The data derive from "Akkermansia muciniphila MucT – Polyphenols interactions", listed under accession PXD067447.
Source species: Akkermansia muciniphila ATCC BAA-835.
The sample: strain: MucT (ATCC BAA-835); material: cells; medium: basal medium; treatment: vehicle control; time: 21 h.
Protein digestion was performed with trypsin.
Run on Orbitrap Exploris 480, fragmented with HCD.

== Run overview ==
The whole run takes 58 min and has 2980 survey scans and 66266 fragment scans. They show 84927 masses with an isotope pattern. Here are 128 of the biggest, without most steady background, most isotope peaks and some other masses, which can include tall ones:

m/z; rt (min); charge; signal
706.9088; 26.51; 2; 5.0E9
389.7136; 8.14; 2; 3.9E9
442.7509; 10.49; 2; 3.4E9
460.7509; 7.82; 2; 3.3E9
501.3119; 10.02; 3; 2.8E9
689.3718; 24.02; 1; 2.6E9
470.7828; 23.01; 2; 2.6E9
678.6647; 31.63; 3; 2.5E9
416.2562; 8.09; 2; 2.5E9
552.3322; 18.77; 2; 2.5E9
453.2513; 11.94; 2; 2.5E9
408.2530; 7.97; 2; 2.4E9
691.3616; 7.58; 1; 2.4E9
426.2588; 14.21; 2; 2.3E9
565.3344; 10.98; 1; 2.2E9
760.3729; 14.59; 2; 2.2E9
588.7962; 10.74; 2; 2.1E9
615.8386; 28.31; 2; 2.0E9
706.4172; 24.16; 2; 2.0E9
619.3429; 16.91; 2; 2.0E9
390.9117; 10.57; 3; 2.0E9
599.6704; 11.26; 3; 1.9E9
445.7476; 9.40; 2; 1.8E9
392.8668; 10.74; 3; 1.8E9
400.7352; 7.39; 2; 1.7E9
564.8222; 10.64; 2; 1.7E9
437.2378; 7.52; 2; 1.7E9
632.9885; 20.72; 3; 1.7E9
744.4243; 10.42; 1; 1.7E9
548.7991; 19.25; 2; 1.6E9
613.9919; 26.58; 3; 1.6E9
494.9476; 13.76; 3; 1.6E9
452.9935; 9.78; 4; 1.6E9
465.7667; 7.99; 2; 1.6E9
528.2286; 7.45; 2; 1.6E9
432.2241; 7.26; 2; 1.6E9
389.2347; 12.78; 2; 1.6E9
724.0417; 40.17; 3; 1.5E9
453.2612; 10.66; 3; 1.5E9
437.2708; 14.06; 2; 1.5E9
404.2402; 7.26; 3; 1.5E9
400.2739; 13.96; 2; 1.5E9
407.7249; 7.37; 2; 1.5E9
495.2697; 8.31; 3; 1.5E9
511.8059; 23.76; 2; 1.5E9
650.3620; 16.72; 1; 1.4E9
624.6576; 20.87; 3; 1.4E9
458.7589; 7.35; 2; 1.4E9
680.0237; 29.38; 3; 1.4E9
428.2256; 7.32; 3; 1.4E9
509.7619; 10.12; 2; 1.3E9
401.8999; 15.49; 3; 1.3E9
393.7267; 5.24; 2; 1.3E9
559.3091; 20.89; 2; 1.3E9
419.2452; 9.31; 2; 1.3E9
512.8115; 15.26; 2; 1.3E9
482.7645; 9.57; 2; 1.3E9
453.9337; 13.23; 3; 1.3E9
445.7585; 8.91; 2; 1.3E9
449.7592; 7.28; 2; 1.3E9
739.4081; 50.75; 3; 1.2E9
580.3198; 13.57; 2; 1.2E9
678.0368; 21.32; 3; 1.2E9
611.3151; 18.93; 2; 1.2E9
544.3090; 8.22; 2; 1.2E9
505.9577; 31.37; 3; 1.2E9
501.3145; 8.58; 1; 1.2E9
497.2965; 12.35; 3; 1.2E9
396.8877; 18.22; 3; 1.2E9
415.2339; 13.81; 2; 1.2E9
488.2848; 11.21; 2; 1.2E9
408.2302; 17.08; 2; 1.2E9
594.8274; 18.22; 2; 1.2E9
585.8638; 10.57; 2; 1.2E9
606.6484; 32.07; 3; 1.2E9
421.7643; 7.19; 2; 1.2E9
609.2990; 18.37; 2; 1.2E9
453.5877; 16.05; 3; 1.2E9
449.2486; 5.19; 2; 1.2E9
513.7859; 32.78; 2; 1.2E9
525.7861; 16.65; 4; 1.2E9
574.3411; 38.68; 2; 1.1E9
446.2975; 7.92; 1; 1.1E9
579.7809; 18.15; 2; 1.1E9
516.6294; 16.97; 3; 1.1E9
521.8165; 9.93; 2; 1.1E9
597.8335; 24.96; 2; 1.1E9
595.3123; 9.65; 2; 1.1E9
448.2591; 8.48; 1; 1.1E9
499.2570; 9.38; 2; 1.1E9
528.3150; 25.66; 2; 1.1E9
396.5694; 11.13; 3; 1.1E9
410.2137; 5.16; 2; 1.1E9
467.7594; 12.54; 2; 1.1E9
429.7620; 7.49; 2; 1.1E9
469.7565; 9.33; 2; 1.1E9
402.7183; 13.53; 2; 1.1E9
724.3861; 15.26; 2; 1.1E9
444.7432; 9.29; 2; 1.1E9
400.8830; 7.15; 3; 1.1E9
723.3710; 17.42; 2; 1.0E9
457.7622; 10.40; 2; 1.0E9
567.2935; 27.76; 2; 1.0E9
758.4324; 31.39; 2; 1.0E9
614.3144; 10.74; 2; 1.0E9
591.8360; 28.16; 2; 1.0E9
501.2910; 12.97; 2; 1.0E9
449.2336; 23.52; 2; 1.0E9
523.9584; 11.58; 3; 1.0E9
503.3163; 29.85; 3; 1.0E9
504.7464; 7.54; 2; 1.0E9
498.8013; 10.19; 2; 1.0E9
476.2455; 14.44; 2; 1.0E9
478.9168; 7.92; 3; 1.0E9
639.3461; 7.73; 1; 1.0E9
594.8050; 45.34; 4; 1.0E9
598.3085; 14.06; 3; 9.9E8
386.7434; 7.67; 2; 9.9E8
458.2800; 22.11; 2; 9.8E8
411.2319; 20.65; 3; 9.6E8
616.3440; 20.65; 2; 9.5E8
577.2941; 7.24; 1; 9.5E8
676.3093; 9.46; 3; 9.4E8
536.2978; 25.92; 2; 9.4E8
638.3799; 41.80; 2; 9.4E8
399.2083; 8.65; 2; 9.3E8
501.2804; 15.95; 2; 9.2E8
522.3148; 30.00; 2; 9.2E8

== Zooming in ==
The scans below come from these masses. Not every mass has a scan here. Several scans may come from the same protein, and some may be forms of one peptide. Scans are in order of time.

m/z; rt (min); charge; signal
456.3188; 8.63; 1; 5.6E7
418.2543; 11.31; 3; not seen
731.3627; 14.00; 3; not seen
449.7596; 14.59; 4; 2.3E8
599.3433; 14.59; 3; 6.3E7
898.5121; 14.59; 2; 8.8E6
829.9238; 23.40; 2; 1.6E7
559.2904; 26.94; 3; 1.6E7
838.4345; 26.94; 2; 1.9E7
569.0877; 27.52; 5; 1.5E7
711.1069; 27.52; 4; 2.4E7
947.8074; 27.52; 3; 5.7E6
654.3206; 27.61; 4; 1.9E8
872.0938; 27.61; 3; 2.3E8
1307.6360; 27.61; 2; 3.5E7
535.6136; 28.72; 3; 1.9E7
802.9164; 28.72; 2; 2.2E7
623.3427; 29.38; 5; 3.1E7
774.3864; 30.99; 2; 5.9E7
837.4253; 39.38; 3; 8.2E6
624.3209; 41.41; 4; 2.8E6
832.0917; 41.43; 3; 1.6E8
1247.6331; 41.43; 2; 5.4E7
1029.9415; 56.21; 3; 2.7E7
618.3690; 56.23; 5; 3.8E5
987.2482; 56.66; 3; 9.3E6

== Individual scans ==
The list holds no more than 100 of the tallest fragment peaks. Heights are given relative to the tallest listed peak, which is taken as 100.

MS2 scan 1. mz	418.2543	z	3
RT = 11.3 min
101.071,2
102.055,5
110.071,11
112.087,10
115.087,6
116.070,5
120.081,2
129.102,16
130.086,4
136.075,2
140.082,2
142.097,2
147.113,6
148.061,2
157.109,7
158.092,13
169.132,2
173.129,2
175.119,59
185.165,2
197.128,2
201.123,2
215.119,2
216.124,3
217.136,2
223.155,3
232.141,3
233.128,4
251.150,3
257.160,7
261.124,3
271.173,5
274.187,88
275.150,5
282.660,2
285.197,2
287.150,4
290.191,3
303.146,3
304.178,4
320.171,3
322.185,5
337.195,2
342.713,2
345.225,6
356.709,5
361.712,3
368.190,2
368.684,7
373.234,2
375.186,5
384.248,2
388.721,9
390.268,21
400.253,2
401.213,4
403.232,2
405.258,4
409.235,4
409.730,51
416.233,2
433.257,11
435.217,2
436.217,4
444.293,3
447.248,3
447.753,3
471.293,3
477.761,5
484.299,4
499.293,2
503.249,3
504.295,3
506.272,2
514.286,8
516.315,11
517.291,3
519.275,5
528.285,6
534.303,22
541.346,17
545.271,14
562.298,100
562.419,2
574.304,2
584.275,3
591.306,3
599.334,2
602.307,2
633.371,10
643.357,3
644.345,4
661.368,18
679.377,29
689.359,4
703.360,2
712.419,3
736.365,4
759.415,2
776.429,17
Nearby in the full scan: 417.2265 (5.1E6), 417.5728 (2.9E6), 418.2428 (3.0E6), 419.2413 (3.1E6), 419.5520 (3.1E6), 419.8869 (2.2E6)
Rank 1: ARAGKIDPVIGR (confidence 99%)
Protein: Chaperone protein ClpB (clpB, B2UQD4)
Explained peaks: 112.09: Imm-R-NH3, 157.11: y1-H2O, 158.09: y1-NH3, 175.12: y1, 232.14: y2, 271.17: y5²⁺, 290.19: b6-H2O²⁺, 345.23: y3, 356.71: b7²⁺, 444.29: y4, 484.30: b5, 541.35: y5

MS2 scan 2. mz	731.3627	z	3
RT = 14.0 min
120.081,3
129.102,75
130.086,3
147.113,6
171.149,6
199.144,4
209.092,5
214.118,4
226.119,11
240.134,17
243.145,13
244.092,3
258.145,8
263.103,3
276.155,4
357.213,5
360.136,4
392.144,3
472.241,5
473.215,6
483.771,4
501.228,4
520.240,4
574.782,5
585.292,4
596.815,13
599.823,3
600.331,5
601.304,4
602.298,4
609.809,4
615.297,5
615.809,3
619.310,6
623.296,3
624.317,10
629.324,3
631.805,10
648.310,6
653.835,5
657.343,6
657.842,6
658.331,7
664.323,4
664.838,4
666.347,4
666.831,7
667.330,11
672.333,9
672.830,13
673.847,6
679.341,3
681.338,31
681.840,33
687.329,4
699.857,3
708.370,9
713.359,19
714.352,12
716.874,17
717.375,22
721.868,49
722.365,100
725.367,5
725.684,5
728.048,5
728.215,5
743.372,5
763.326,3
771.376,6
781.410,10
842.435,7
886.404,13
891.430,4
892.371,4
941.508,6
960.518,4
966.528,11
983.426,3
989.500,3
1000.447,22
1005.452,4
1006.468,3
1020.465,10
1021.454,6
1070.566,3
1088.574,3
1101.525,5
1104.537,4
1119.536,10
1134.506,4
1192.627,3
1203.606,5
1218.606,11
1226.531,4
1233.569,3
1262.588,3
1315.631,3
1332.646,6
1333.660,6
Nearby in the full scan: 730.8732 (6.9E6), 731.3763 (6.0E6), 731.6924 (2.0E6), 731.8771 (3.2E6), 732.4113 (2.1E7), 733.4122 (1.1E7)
Rank 1: GNQRVTDDNPEGKYQTLEK (confidence 90%)
Protein: Chaperone protein ClpB (clpB, B2UQD4)
Explained peaks: 129.10: y1-H2O, 130.09: y1-NH3, 147.11: y1, 258.15: y2-H2O, 276.16: y2, 483.77: y8²⁺, 596.82: y10²⁺, 600.33: y5-H2O, 653.84: y11²⁺, 725.68: precursor-NH3³⁺, 771.38: b7, 781.41: y6, 886.40: b8, 966.53: y8, 983.43: b9-NH3, 1000.45: b9, 1192.63: y10, 1226.53: b11

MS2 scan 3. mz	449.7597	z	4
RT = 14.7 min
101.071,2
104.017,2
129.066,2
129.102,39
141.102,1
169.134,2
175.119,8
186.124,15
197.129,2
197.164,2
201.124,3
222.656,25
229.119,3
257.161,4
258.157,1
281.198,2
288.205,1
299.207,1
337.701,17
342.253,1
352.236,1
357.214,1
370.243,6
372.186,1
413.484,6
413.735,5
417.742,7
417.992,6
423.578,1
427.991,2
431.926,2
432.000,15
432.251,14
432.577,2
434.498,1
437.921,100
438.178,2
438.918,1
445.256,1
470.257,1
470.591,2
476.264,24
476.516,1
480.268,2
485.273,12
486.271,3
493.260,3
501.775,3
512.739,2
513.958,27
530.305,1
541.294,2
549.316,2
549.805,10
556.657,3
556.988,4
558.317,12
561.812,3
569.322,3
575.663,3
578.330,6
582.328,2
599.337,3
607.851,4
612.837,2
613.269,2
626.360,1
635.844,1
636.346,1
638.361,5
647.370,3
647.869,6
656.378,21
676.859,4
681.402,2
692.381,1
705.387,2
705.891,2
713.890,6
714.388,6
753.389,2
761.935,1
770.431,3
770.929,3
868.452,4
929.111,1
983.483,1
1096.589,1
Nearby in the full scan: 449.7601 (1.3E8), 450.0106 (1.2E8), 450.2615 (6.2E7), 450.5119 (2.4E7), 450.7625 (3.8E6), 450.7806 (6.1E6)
Rank 1: AGKIDPVIGRDTEIRR (confidence 99%)
Protein: Chaperone protein ClpB (clpB, B2UQD4)
Explained peaks: 101.07: a2, 129.07: b2, 169.13: int(PV-CO), 175.12: y1, 186.12: int(GK), 197.13: int(PV), 201.12: int(ID-CO), 222.66: y3²⁺, 229.12: int(ID), 257.16: b3, 299.21: int(GKI), 337.70: y5²⁺, 342.25: a4, 352.24: b4-H2O, 357.21: int(KID), 370.24: b4, 417.74: b9-NH3²⁺, 432.00: y15⁴⁺, 432.25: y15⁴⁺ M+1, 437.92: y11³⁺, 445.26: precursor-H2O⁴⁺, 476.26: y12³⁺, 485.27: b5, 493.26: y8-NH3²⁺, 501.78: y8²⁺, 513.96: y13³⁺, 549.32: y9-H2O²⁺, 549.81: y9-NH3²⁺, 556.66: y14³⁺, 556.99: y14³⁺ M+1, 558.32: y9²⁺, 561.81: b11²⁺, 575.66: y15³⁺, 582.33: b6, 599.34: y10-NH3²⁺, 607.85: y10²⁺, 638.36: int(PVIGRD), 647.37: y11-H2O²⁺, 647.87: y11-NH3²⁺, 656.38: y11²⁺, 676.86: b13²⁺, 713.89: y12²⁺, 714.39: y12²⁺ M+1, 770.43: y13²⁺, 770.93: y13²⁺ M+1

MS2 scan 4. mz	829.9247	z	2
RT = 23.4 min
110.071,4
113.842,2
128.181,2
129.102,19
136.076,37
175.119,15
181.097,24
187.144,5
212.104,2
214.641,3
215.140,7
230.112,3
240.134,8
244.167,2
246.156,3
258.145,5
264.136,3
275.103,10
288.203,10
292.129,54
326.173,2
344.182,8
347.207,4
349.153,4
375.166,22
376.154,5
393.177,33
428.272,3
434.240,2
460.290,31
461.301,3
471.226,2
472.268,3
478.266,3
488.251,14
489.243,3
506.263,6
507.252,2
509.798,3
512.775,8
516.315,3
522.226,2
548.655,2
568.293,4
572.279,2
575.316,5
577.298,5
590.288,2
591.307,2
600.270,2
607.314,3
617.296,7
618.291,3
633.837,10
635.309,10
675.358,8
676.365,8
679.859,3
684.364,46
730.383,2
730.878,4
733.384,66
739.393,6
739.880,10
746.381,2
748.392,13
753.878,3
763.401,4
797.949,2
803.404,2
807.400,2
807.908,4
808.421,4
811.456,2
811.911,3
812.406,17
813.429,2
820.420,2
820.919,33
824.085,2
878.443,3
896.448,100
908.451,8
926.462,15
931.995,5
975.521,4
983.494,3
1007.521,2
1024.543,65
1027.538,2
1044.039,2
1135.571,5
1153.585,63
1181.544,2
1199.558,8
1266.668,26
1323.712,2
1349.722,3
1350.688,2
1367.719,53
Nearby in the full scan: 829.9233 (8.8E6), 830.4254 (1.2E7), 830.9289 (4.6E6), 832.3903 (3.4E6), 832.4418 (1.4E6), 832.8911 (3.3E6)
Rank 1: YQTLEKYGTDLTAR (confidence 99%)
Protein: Chaperone protein ClpB (clpB, B2UQD4)
Explained peaks: 136.08: Imm-Y, 175.12: y1, 187.14: int(TL-CO), 212.10: int(QT-H2O), 215.14: int(TL), 230.11: int(QT), 240.13: int(EK-H2O), 246.16: y2, 258.15: int(EK), 264.14: a2, 275.10: b2-NH3, 292.13: b2, 326.17: int(TLE-H2O), 344.18: int(TLE), 347.21: y3, 375.17: b3-H2O, 376.15: b3-NH3, 393.18: b3, 460.29: y4, 478.27: a4, 488.25: b4-H2O, 506.26: b4, 512.78: y9²⁺, 568.29: y10-H2O²⁺, 575.32: y5, 577.30: y10²⁺, 617.30: b5-H2O, 633.84: y11²⁺, 635.31: b5, 675.36: y12-H2O²⁺, 676.37: y6, 684.36: y12²⁺, 733.38: y7, 739.39: y13-H2O²⁺, 739.88: y13-NH3²⁺, 748.39: y13²⁺, 763.40: b6, 820.92: precursor-H2O²⁺, 878.44: y8-H2O, 896.45: y8, 908.45: b7-H2O, 926.46: b7, 1007.52: y9-NH3, 1024.54: y9, 1135.57: y10-H2O, 1153.59: y10, 1181.54: b10-H2O, 1199.56: b10, 1266.67: y11, 1350.69: y12-NH3, 1367.72: y12

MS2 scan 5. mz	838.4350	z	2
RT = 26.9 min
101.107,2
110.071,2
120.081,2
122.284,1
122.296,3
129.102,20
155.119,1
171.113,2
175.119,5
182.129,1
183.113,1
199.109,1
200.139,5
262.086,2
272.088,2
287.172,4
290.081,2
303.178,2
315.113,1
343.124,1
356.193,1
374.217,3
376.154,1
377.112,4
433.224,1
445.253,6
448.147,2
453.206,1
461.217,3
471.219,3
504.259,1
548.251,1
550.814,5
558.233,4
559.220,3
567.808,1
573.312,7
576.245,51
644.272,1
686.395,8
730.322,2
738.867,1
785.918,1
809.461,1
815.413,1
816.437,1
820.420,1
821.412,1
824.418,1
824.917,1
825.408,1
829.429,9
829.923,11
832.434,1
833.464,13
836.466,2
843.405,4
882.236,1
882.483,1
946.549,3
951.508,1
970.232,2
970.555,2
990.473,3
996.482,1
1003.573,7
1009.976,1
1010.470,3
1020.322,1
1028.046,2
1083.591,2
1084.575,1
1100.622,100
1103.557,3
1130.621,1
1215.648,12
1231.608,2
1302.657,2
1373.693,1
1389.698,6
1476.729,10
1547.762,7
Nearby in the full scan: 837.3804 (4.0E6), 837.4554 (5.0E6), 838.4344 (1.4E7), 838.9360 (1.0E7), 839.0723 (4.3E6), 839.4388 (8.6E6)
Rank 1: KASC(pam)DPGLFLQAAQR (confidence 90%)
Protein: Chaperone protein ClpB (clpB, B2UQD4)
Explained peaks: 101.11: a1, 120.08: Imm-F, 171.11: int(GL), 175.12: y1, 182.13: b2-H2O, 183.11: b2-NH3, 200.14: b2, 262.09: int(SC(pam)), 287.17: b3, 290.08: int(C(pam)D), 303.18: y2, 374.22: y3, 377.11: int(SC(pam)D), 433.22: a4, 445.25: y4, 461.22: b4, 548.25: a5, 550.81: y10²⁺, 558.23: b5-H2O, 559.22: b5-NH3, 573.31: y5, 576.25: b5, 686.40: y6, 730.32: b7, 738.87: y13²⁺, 815.41: a8, 816.44: y7-NH3, 829.43: precursor-H2O²⁺, 829.92: precursor-NH3²⁺, 833.46: y7, 843.41: b8, 946.55: y8, 990.47: b9, 1003.57: y9, 1083.59: y10-NH3, 1100.62: y10, 1103.56: b10, 1215.65: y11, 1231.61: b11, 1302.66: b12, 1373.69: b13, 1389.70: y12, 1476.73: y13, 1547.76: y14

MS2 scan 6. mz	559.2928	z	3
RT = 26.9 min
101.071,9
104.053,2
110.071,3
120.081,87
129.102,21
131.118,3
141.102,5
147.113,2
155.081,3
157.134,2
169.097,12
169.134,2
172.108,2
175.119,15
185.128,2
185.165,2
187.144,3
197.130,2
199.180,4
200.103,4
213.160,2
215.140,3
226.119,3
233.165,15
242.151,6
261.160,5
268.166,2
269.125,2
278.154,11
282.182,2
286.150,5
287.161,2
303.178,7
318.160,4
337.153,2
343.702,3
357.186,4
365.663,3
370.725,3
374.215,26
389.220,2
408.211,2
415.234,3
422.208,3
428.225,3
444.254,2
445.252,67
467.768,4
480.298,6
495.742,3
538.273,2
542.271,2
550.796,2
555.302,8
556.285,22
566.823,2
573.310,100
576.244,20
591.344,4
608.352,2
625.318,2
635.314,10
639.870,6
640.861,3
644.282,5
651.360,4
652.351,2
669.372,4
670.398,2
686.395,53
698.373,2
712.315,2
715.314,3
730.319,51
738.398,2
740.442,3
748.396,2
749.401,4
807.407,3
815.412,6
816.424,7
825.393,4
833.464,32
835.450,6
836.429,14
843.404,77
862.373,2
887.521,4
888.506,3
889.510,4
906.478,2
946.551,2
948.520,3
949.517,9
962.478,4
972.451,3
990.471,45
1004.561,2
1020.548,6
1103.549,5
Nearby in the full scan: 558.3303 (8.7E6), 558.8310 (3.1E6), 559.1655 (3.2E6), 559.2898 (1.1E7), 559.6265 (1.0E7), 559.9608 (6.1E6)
Same neutral mass as scan 5, at another charge and at about the same time. Recurring here: that scan's y1, y2, y3, y4, y5, y6, y7 and y8.
Rank 1: KASC(pam)DPGLFLQAAQR (confidence 70%); or something unlisted (confidence 30%)
Protein: Chaperone protein ClpB (clpB, B2UQD4), if the peptide is right
Explained peaks: 101.07: Imm-Q, 120.08: Imm-F, 155.08: int(PG), 172.11: int(QA-CO), 175.12: y1, 200.10: int(QA), 233.17: int(LF-CO), 242.15: int(LQ), 261.16: int(LF), 268.17: int(PGL), 286.15: y2-NH3, 287.16: y5²⁺, 303.18: y2, 337.15: b6²⁺, 343.70: y6²⁺, 357.19: y3-NH3, 365.66: b7²⁺, 374.22: y3, 389.22: int(FLQ), 415.23: int(PGLF), 422.21: b8²⁺, 428.23: y4-NH3, 445.25: y4, 495.74: b9²⁺, 556.29: y5-NH3, 573.31: y5, 576.24: b5, 669.37: y6-NH3, 686.40: y6, 712.32: b7-H2O, 730.32: b7, 815.41: a8, 825.39: b8-H2O, 833.46: y7, 843.40: b8, 946.55: y8, 962.48: a9, 990.47: b9, 1103.55: b10

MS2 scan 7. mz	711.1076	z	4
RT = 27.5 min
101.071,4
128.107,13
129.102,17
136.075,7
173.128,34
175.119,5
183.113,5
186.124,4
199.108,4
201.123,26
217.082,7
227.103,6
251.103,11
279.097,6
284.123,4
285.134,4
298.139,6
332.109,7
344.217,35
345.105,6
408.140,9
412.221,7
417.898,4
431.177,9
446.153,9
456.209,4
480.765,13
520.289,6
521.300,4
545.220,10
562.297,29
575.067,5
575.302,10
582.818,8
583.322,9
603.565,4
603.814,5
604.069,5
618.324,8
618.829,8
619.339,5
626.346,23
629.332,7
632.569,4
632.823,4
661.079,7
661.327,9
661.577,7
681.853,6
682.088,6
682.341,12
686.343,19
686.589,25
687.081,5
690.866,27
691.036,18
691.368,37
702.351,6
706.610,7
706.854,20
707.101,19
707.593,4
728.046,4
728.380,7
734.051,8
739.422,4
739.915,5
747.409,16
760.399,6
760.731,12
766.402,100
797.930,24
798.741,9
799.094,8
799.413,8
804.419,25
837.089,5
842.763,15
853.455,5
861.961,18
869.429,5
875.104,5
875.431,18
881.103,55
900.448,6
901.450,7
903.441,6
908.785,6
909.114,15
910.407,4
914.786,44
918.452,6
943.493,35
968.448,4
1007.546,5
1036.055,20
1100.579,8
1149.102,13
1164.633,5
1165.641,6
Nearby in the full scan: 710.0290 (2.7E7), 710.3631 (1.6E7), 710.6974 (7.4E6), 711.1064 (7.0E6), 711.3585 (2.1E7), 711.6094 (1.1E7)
Rank 1: VTDDNPEGKYQTLEKYGTDLTARAR (confidence 99%)
Protein: Chaperone protein ClpB (clpB, B2UQD4)
Explained peaks: 101.07: Imm-Q, 136.08: Imm-Y, 173.13: a2, 175.12: y1, 183.11: b2-H2O, 186.12: int(GK), 199.11: int(PE-CO), 201.12: b2, 217.08: int(TD), 227.10: int(PE), 284.12: int(PEG), 298.14: b3-H2O, 332.11: int(TDD), 344.22: y6²⁺, 345.11: int(DDN), 412.22: int(PEGK), 417.90: y11³⁺, 431.18: b4, 446.15: int(TDDN), 480.77: y9²⁺, 545.22: b5, 562.30: y10²⁺, 626.35: y11²⁺, 629.33: y16³⁺, 661.08: y23⁴⁺, 661.33: y23⁴⁺ M+1, 661.58: y23⁴⁺ M+2, 686.34: y24⁴⁺, 686.59: y24⁴⁺ M+1, 690.87: y12²⁺, 691.04: y18³⁺, 691.37: y18³⁺ M+1, 706.61: precursor-H2O⁴⁺, 706.85: precursor-NH3⁴⁺, 707.10: precursor-NH3⁴⁺ M+1, 734.05: y19³⁺, 747.41: y13²⁺, 766.40: y20³⁺, 797.93: y14²⁺, 804.42: y21³⁺, 842.76: y22³⁺, 853.46: y15-NH3²⁺, 861.96: y15²⁺, 881.10: y23³⁺, 914.79: y24³⁺, 943.49: y16²⁺, 1007.55: y17²⁺, 1036.06: y18²⁺, 1100.58: y19²⁺, 1149.10: y20²⁺

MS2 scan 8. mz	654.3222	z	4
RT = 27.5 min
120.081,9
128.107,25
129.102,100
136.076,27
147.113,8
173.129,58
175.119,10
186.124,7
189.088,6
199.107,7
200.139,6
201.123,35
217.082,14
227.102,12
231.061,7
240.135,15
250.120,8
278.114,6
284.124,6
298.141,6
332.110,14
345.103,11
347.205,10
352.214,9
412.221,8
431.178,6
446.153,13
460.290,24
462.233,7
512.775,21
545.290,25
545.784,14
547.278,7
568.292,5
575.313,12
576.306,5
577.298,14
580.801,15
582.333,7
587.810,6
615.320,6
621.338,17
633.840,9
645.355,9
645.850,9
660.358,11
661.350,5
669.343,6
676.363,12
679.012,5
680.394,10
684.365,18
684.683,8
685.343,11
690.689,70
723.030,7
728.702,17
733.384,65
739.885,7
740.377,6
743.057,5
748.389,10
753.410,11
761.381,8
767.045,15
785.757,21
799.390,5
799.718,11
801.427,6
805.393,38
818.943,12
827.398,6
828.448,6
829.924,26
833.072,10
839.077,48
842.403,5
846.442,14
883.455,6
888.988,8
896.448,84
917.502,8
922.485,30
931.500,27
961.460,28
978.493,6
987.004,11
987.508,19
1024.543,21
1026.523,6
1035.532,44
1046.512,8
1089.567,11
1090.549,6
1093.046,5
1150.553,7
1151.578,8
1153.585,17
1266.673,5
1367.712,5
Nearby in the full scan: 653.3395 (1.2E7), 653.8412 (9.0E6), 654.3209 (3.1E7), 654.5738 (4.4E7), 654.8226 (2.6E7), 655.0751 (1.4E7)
Against scan 7, the neutral mass is about 227.14 Da lighter. The peaks in common include that scan's b2, b4 and y1. Moved by the same mass, divided by the ion's charge: scan 7's y11²⁺ to 512.78 (y9²⁺ here), y12²⁺ to 577.30 (y10²⁺ here), y13²⁺ to 633.84 (y11²⁺ here), y14²⁺ to 684.37 (y12²⁺ here), y15²⁺ to 748.39 (y13²⁺ here).
Rank 1: VTDDNPEGKYQTLEKYGTDLTAR (confidence 99%)
Protein: Chaperone protein ClpB (clpB, B2UQD4)
Explained peaks: 136.08: Imm-Y, 173.13: a2, 175.12: y1, 186.12: int(GK), 189.09: int(TD-CO), 199.11: int(PE-CO), 201.12: b2, 217.08: int(TD), 227.10: int(PE), 231.06: int(DD), 284.12: int(PEG), 298.14: b3-H2O, 332.11: int(TDD), 345.10: int(DDN), 347.21: y3, 412.22: int(PEGK), 431.18: b4, 446.15: int(TDDN), 460.29: y4, 512.78: y9²⁺, 568.29: y10-H2O²⁺, 575.31: y5, 577.30: y10²⁺, 615.32: y16³⁺, 633.84: y11²⁺, 676.36: y6, 684.37: y12²⁺, 690.69: y18³⁺, 728.70: y19³⁺, 733.38: y7, 739.89: y13-NH3²⁺, 748.39: y13²⁺, 767.05: y20³⁺, 805.39: y21³⁺, 829.92: y14²⁺, 839.08: y22³⁺, 896.45: y8, 922.49: y16²⁺, 978.49: y17-NH3²⁺, 987.00: y17²⁺, 987.51: y17²⁺ M+1, 1024.54: y9, 1026.52: y18-H2O²⁺, 1035.53: y18²⁺, 1153.59: y10, 1266.67: y11, 1367.71: y12

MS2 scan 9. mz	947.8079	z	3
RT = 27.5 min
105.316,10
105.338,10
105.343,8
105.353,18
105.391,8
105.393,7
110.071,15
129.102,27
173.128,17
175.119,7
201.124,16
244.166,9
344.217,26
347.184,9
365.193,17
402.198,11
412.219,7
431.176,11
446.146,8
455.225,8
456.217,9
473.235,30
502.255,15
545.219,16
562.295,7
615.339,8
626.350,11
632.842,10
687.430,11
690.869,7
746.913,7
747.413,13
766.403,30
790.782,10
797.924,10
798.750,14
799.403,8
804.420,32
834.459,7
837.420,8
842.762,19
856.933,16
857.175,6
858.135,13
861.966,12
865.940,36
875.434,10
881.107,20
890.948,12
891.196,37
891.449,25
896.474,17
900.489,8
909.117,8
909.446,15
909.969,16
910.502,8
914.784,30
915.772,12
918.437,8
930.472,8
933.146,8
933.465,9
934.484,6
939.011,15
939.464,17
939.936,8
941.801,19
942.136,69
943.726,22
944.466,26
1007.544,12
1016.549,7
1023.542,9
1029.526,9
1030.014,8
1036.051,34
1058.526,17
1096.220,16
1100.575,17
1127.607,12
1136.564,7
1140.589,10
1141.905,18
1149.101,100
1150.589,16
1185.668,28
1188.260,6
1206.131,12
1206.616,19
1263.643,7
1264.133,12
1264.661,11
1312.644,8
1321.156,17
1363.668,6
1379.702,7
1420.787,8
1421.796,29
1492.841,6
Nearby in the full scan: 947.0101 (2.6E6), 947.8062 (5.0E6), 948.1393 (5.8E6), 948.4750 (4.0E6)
The same neutral mass as scan 7, at another charge and at about the same time. Recurring here: scan 7's y15²⁺, y17²⁺, y18²⁺, y19²⁺, y20²⁺, y22³⁺, y23³⁺ and y24³⁺.
Rank 1: VTDDNPEGKYQTLEKYGTDLTARAR (confidence 99%)
Protein: Chaperone protein ClpB (clpB, B2UQD4)
Explained peaks: 173.13: a2, 175.12: y1, 201.12: b2, 344.22: y6²⁺, 412.22: int(PEGK), 431.18: b4, 545.22: b5, 562.30: y10²⁺, 626.35: y11²⁺, 687.43: y6, 690.87: y12²⁺, 747.41: y13²⁺, 797.92: y14²⁺, 842.76: y22³⁺, 861.97: y15²⁺, 881.11: y23³⁺, 914.78: y24³⁺, 934.48: y16-H2O²⁺, 941.80: precursor-H2O³⁺, 942.14: precursor-NH3³⁺, 1007.54: y17²⁺, 1036.05: y18²⁺, 1100.58: y19²⁺, 1140.59: y20-NH3²⁺, 1149.10: y20²⁺, 1206.13: y21²⁺, 1263.64: y22²⁺, 1312.64: y23-NH3²⁺, 1321.16: y23²⁺

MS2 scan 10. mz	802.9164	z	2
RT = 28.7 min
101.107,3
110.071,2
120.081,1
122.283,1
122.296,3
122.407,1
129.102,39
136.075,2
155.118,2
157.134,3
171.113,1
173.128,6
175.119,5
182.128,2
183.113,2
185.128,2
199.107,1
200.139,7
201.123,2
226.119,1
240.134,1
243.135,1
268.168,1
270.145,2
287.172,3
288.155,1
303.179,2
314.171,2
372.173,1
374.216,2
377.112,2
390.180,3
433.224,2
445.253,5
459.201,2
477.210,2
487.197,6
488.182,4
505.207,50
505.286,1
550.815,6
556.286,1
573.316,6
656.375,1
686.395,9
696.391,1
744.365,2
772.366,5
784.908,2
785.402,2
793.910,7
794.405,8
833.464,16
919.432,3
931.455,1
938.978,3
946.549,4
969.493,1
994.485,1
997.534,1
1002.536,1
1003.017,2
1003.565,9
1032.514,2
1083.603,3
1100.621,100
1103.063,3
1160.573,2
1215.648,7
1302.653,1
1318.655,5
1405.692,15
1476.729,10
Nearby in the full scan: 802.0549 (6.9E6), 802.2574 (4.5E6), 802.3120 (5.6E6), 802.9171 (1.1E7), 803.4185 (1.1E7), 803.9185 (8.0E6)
Compared with scan 5, this peptide measures about 71.04 Da lighter. Shared peaks include scan 5's y5, y6, y7, y8, y9, y10, y10²⁺ and y11. Moved by the same mass: scan 5's b4 to 390.18, b5 to 505.21, b8 to 772.37, b9 to 919.43, b10 to 1032.51.
Rank 1: KASCDPGLFLQAAQR (confidence 99%)
Protein: Chaperone protein ClpB (clpB, B2UQD4)
Explained peaks: 101.11: a1, 120.08: Imm-F, 171.11: int(GL), 175.12: y1, 182.13: b2-H2O, 183.11: b2-NH3, 200.14: b2, 268.17: int(PGL), 270.15: b3-NH3, 287.17: b3, 303.18: y2, 372.17: b4-H2O, 374.22: y3, 377.11: int(ASCD), 390.18: b4, 445.25: y4, 477.21: a5, 487.20: b5-H2O, 488.18: b5-NH3, 505.21: b5, 550.82: y10²⁺, 556.29: y5-NH3, 573.32: y5, 656.38: int(PGLFLQ), 686.40: y6, 772.37: b8, 793.91: precursor-H2O²⁺, 794.41: precursor-NH3²⁺, 833.46: y7, 919.43: b9, 946.55: y8, 1003.57: y9, 1032.51: b10, 1083.60: y10-NH3, 1100.62: y10, 1160.57: b11, 1215.65: y11, 1302.65: b13, 1318.66: y12, 1405.69: y13, 1476.73: y14

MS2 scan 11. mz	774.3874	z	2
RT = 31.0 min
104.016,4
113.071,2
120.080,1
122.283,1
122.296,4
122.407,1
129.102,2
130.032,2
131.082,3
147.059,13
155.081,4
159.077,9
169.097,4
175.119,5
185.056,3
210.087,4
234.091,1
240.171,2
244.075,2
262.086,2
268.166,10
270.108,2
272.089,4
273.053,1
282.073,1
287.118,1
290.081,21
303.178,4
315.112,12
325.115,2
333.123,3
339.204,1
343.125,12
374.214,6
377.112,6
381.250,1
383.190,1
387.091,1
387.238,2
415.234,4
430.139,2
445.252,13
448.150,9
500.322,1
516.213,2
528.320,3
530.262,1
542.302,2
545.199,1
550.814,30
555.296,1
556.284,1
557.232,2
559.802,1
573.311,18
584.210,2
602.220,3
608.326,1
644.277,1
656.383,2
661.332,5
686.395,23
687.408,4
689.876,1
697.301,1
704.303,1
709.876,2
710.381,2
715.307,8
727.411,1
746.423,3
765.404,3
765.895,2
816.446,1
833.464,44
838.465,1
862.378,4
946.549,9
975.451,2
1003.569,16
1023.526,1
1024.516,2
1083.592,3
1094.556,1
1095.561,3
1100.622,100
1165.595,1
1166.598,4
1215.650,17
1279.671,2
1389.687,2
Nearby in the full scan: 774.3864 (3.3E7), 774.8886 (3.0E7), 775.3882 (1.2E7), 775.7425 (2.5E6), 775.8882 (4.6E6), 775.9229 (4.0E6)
Compared with scan 5, this peptide measures about 128.10 Da lighter. Recurring here: that scan's y6, y7, y8, y9, y10, y10²⁺, y11 and y12. Shifted by that mass: that scan's b3 to 159.08 (b2 here), b4 to 333.12 (b3 here), b5 to 448.15 (b4 here), b7 to 602.22 (b6 here), b8 to 715.31 (b7 here).
Rank 1: ASC(pam)DPGLFLQAAQR (confidence 90%)
Protein: Chaperone protein ClpB (clpB, B2UQD4)
Explained peaks: 120.08: Imm-F, 131.08: a2, 155.08: int(PG), 159.08: b2, 175.12: y1, 234.09: int(SC(pam)-CO), 244.08: int(SC(pam)-H2O), 262.09: int(SC(pam)), 268.17: int(PGL), 270.11: int(DPG), 290.08: int(C(pam)D), 303.18: y2, 315.11: b3-H2O, 333.12: b3, 374.21: y3, 377.11: int(SC(pam)D), 383.19: int(DPGL), 415.23: int(PGLF), 430.14: b4-H2O, 445.25: y4, 448.15: b4, 528.32: int(PGLFL), 542.30: y10-NH3²⁺, 545.20: b5, 550.81: y10²⁺, 556.28: y5-NH3, 573.31: y5, 584.21: b6-H2O, 602.22: b6, 608.33: y11²⁺, 686.40: y6, 697.30: b7-H2O, 715.31: b7, 833.46: y7, 862.38: b8, 946.55: y8, 1003.57: y9, 1083.59: y10-NH3, 1100.62: y10, 1215.65: y11, 1389.69: y12

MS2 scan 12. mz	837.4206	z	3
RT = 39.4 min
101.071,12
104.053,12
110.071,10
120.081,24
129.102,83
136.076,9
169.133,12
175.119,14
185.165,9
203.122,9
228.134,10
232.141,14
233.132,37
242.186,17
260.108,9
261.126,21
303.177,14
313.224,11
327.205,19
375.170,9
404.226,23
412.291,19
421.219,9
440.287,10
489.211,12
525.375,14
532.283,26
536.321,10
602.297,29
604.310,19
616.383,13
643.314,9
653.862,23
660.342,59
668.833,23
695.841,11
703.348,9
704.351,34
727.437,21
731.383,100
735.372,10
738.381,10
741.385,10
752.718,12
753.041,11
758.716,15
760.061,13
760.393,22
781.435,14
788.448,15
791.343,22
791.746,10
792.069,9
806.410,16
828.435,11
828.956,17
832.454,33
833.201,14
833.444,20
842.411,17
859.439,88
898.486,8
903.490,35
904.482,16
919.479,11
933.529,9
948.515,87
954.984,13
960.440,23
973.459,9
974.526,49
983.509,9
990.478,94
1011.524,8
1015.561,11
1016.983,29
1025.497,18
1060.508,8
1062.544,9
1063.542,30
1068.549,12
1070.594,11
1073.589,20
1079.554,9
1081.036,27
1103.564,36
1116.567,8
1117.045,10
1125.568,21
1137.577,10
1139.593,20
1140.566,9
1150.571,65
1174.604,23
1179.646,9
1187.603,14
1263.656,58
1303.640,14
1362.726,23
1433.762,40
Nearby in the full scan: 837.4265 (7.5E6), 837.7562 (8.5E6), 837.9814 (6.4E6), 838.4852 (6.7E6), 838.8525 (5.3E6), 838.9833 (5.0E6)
Rank 1: M(ox)LNNLTTKFQEALMQAQQTAGR (confidence 99%)
Protein: Chaperone protein ClpB (clpB, B2UQD4)
Explained peaks: 101.07: Imm-Q, 104.05: Imm-M, 120.08: Imm-F, 175.12: y1, 228.13: int(LN), 232.14: y2, 233.13: a2, 260.11: int(MQ), 261.13: b2, 303.18: y3, 375.17: b3, 404.23: y4, 421.22: y8-H2O²⁺, 489.21: b4, 532.28: y5, 602.30: b5, 604.31: b10²⁺, 643.31: y6-NH3, 660.34: y6, 668.83: b11²⁺, 695.84: b12-NH3²⁺, 703.35: b6, 704.35: b12²⁺, 731.38: y7, 842.41: y8-NH3, 859.44: y8, 954.98: y17²⁺, 973.46: y9-NH3, 990.48: y9, 1011.52: y18²⁺, 1015.56: b9-CH4SO, 1068.55: y19²⁺, 1079.55: b9, 1103.56: y10, 1116.57: y20-H2O²⁺, 1117.05: y20-NH3²⁺, 1125.57: y20²⁺, 1174.60: y11, 1303.64: y12

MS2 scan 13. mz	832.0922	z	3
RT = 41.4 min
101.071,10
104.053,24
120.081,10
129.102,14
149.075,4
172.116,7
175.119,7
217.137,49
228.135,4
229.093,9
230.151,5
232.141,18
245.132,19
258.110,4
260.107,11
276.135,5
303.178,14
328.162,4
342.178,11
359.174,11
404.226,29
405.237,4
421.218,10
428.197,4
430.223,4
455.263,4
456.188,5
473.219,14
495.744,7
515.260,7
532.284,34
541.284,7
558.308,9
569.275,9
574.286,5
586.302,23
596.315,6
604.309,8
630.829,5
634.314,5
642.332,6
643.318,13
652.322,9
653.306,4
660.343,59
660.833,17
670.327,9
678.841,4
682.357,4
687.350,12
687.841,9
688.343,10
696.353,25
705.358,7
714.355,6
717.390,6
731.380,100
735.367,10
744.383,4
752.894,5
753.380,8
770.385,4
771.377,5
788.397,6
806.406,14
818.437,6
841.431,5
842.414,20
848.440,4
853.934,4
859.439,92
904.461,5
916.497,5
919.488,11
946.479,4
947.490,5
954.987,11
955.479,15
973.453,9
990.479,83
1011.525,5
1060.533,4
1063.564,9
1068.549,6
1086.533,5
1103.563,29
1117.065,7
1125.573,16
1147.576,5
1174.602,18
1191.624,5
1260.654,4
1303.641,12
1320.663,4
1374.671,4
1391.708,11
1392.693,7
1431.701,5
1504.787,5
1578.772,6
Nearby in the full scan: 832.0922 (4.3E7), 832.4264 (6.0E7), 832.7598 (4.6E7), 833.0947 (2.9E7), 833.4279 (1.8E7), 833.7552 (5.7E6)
Relative to scan 12, this peptide measures about 15.99 Da lighter. The peaks in common include that scan's y9, y10, y11, y12, y17²⁺, y18²⁺, y19²⁺ and y20²⁺. Shifted by that mass, divided by the ion's charge: scan 12's b4 to 473.22, b5 to 586.30, b6 to 687.35, b9 to 1063.56, b10²⁺ to 596.32.
Rank 1: MLNNLTTKFQEALMQAQQTAGR (confidence 99%)
Protein: Chaperone protein ClpB (clpB, B2UQD4)
Explained peaks: 101.07: Imm-Q, 104.05: Imm-M, 120.08: Imm-F, 175.12: y1, 217.14: a2, 228.14: int(LN), 229.09: int(NN), 230.15: int(TK), 232.14: y2, 245.13: b2, 258.11: int(QE), 260.11: int(MQ), 276.14: int(FQ), 303.18: y3, 328.16: int(QAQ), 342.18: int(LNN), 359.17: b3, 404.23: y4, 421.22: y8-H2O²⁺, 430.22: y8²⁺, 455.26: int(LNNL), 456.19: b4-NH3, 473.22: b4, 495.74: y9²⁺, 515.26: y5-NH3, 532.28: y5, 558.31: a5, 569.28: b5-NH3, 586.30: b5, 596.32: b10²⁺, 642.33: y6-H2O, 643.32: y6-NH3, 652.32: y12²⁺, 660.34: y6, 660.83: b11²⁺, 670.33: b6-NH3, 687.35: b6, 687.84: b12-NH3²⁺, 688.34: b12-NH3²⁺ M+1, 696.35: b12²⁺, 714.36: y7-NH3, 731.38: y7, 744.38: b13-NH3²⁺, 752.89: b13²⁺, 770.39: b7-H2O, 771.38: b7-NH3, 788.40: b7, 841.43: y8-H2O, 842.41: y8-NH3, 853.93: y15²⁺, 859.44: y8, 904.46: y16²⁺, 916.50: b8, 946.48: y17-NH3²⁺, 954.99: y17²⁺, 973.45: y9-NH3, 990.48: y9, 1011.53: y18²⁺, 1063.56: b9, 1068.55: y19²⁺, 1086.53: y10-NH3, 1103.56: y10, 1117.07: y20-NH3²⁺, 1125.57: y20²⁺, 1174.60: y11, 1191.62: b10, 1303.64: y12, 1320.66: b11, 1374.67: b12-NH3, 1391.71: b12, 1431.70: y13, 1504.79: b13, 1578.77: y14

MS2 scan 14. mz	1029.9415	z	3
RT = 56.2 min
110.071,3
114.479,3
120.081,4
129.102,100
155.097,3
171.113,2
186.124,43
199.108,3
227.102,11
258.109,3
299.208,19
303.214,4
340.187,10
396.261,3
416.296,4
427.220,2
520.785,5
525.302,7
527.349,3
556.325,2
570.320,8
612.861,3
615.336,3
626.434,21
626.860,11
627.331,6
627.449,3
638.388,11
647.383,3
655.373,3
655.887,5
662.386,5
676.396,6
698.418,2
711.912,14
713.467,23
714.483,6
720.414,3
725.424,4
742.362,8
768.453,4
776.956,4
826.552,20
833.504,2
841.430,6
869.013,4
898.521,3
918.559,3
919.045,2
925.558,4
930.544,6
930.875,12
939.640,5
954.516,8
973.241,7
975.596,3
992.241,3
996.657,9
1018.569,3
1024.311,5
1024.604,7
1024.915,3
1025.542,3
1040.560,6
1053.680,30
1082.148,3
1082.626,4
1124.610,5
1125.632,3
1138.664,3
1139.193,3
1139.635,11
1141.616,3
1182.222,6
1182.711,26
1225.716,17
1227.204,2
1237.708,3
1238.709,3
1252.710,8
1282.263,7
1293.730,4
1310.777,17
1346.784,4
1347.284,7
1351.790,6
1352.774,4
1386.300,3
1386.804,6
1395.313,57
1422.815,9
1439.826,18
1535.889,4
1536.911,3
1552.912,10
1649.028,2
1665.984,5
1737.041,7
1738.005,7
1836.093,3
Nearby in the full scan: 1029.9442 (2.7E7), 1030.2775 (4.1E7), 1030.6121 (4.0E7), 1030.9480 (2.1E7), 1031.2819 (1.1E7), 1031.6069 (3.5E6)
Rank 1: LGKPEISSLDVLVALLEQEGGILSPILRK (confidence 99%)
Protein: Chaperone protein ClpB (clpB, B2UQD4)
Explained peaks: 129.10: y1-H2O, 171.11: b2, 186.12: int(GK), 199.11: int(PE-CO), 227.10: int(PE), 258.11: int(EQ), 299.21: b3, 303.21: y2, 340.19: int(PEI), 396.26: b4, 416.30: y3, 427.22: int(PEIS), 520.79: b10²⁺, 525.30: b5, 527.35: y10²⁺, 570.32: b11²⁺, 626.43: y5, 626.86: b12²⁺, 627.33: int(PEISSL), 638.39: b6, 647.38: y12-NH3²⁺, 655.89: y12²⁺, 676.40: b13²⁺, 711.91: b14²⁺, 713.47: y6, 720.41: y13²⁺, 725.42: b7, 768.45: b15²⁺, 776.96: y14²⁺, 826.55: y7, 833.50: y15²⁺, 869.01: y16²⁺, 918.56: y17²⁺, 930.54: y26³⁺, 930.88: y26³⁺ M+1, 939.64: y8, 973.24: y27³⁺, 992.24: y28³⁺, 996.66: y9, 1040.56: b10, 1053.68: y10, 1082.15: y20²⁺, 1138.66: y21²⁺, 1139.64: b11, 1182.22: y22²⁺, 1182.71: y11, 1225.72: y23²⁺, 1252.71: b12, 1282.26: y24²⁺, 1293.73: y12-NH3, 1310.78: y12, 1346.78: y25²⁺, 1347.28: y25²⁺ M+1, 1351.79: b13, 1386.30: y26-H2O²⁺, 1386.80: y26-NH3²⁺, 1395.31: y26²⁺, 1422.82: b14, 1439.83: y13, 1535.89: b15, 1552.91: y14, 1665.98: y15, 1737.04: y16, 1836.09: y17

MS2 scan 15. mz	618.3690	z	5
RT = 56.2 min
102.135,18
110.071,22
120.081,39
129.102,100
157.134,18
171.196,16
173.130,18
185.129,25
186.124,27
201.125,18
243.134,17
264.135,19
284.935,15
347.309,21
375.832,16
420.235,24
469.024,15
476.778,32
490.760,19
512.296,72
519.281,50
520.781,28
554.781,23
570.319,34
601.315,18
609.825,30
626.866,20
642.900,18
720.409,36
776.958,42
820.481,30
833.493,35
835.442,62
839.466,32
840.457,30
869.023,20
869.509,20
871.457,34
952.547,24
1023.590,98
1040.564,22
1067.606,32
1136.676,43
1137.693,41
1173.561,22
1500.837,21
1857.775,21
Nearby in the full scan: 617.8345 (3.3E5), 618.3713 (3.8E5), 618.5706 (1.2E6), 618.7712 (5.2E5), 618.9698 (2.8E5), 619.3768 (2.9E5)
The same neutral mass as scan 14, at another charge and at about the same time. The peaks in common include scan 14's b10, b10²⁺, b11²⁺, b12²⁺, y13²⁺, y14²⁺, y15²⁺ and y16²⁺.
Rank 1: LGKPEISSLDVLVALLEQEGGILSPILRK (confidence 90%)
Protein: Chaperone protein ClpB (clpB, B2UQD4)
Explained peaks: 129.10: y1-H2O, 520.78: b10²⁺, 570.32: b11²⁺, 626.87: b12²⁺, 720.41: y13²⁺, 776.96: y14²⁺, 833.49: y15²⁺, 869.02: y16²⁺, 1040.56: b10

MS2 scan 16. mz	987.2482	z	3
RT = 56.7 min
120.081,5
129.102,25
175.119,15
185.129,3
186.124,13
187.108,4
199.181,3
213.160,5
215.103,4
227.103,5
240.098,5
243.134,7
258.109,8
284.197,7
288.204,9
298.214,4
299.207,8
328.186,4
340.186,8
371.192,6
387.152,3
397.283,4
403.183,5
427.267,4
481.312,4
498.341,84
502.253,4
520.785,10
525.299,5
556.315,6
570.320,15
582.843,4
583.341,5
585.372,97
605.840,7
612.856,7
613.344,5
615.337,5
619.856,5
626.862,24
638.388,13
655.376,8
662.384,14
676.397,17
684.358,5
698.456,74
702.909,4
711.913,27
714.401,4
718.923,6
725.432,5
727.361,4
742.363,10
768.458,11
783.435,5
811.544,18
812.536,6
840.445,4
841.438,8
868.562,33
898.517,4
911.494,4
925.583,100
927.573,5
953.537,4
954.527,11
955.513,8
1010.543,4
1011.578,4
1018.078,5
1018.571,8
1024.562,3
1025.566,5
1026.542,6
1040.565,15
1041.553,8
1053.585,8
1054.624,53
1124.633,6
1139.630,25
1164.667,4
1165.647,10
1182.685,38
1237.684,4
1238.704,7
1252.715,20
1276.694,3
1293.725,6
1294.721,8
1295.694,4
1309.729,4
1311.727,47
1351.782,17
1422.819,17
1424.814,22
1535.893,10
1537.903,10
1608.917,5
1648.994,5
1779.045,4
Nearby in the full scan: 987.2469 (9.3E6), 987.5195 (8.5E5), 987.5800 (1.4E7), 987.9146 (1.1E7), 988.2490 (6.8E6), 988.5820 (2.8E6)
Against scan 14, the neutral mass is about 128.08 Da lighter. Recurring here: that scan's b12, b12²⁺, b13, b13²⁺, b14, b14²⁺, b15 and b15²⁺. Moved by the same mass: that scan's y7 to 698.46 (y6 here), y8 to 811.54 (y7 here), y9 to 868.56 (y8 here), y10 to 925.58 (y9 here), y11 to 1054.62 (y10 here).
Rank 1: LGKPEISSLDVLVALLEQEGGILSPILR (confidence 90%)
Protein: Chaperone protein ClpB (clpB, B2UQD4)
Explained peaks: 175.12: y1, 185.13: int(AL), 186.12: int(GK), 187.11: int(DV-CO), 213.16: int(VL), 215.10: int(DV), 227.10: int(PE), 240.10: int(EQ-H2O), 243.13: int(EI), 258.11: int(EQ), 284.20: int(LVA), 288.20: y2, 298.21: int(ALL), 299.21: b3, 328.19: int(LDV), 340.19: int(PEI), 371.19: int(LEQ), 387.15: int(EQE), 397.28: int(LVAL), 403.18: int(SSLD), 481.31: y4-NH3, 498.34: y4, 520.79: b10²⁺, 525.30: b5, 570.32: b11²⁺, 582.84: y11-H2O²⁺, 583.34: y11-H2O²⁺ M+1, 585.37: y5, 626.86: b12²⁺, 638.39: b6, 676.40: b13²⁺, 698.46: y6, 702.91: b14-H2O²⁺, 711.91: b14²⁺, 768.46: b15²⁺, 811.54: y7, 868.56: y8, 925.58: y9, 1018.08: b19²⁺, 1018.57: b19²⁺ M+1, 1040.57: b10, 1054.62: y10, 1139.63: b11, 1164.67: y11-H2O, 1165.65: y11-NH3, 1182.69: y11, 1252.72: b12, 1293.73: y12-H2O, 1294.72: y12-H2O M+1, 1311.73: y12, 1351.78: b13, 1422.82: b14, 1424.81: y13, 1535.89: b15, 1537.90: y14, 1608.92: y15, 1648.99: b16

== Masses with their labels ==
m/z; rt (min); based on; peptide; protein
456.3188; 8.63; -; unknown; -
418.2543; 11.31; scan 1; ARAGKIDPVIGR; clpB
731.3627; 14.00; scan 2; GNQRVTDDNPEGKYQTLEK; clpB
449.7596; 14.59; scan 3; AGKIDPVIGRDTEIRR; clpB
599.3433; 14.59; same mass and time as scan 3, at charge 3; AGKIDPVIGRDTEIRR; clpB
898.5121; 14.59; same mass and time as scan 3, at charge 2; AGKIDPVIGRDTEIRR; clpB
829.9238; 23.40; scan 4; YQTLEKYGTDLTAR; clpB
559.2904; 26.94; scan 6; KASC(pam)DPGLFLQAAQR (uncertain); clpB, if the peptide is right
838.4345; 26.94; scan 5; KASC(pam)DPGLFLQAAQR; clpB
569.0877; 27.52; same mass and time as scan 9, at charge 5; VTDDNPEGKYQTLEKYGTDLTARAR; clpB
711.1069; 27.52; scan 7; VTDDNPEGKYQTLEKYGTDLTARAR; clpB
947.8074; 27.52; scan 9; VTDDNPEGKYQTLEKYGTDLTARAR; clpB
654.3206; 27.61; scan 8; VTDDNPEGKYQTLEKYGTDLTAR; clpB
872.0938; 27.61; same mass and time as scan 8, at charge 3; VTDDNPEGKYQTLEKYGTDLTAR; clpB
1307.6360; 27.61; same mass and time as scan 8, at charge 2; VTDDNPEGKYQTLEKYGTDLTAR; clpB
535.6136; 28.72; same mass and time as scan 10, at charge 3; KASCDPGLFLQAAQR; clpB
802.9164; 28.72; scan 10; KASCDPGLFLQAAQR; clpB
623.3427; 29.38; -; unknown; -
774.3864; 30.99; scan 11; ASC(pam)DPGLFLQAAQR; clpB
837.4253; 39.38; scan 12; M(ox)LNNLTTKFQEALMQAQQTAGR; clpB
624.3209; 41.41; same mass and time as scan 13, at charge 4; MLNNLTTKFQEALMQAQQTAGR; clpB
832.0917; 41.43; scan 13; MLNNLTTKFQEALMQAQQTAGR; clpB
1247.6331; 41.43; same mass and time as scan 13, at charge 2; MLNNLTTKFQEALMQAQQTAGR; clpB
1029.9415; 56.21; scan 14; LGKPEISSLDVLVALLEQEGGILSPILRK; clpB
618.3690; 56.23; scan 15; LGKPEISSLDVLVALLEQEGGILSPILRK; clpB
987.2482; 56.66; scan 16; LGKPEISSLDVLVALLEQEGGILSPILR; clpB

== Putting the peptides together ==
- Scans 1, 2, 3, 4, 5, 7, 8, 9, 10, 11, 12, 13, 14, 15 and 16: 11 peptides of Chaperone protein ClpB (clpB, B2UQD4). These scans cover residues 1-65 and 144-188 of its 860 residues. Scan 6 may belong here too.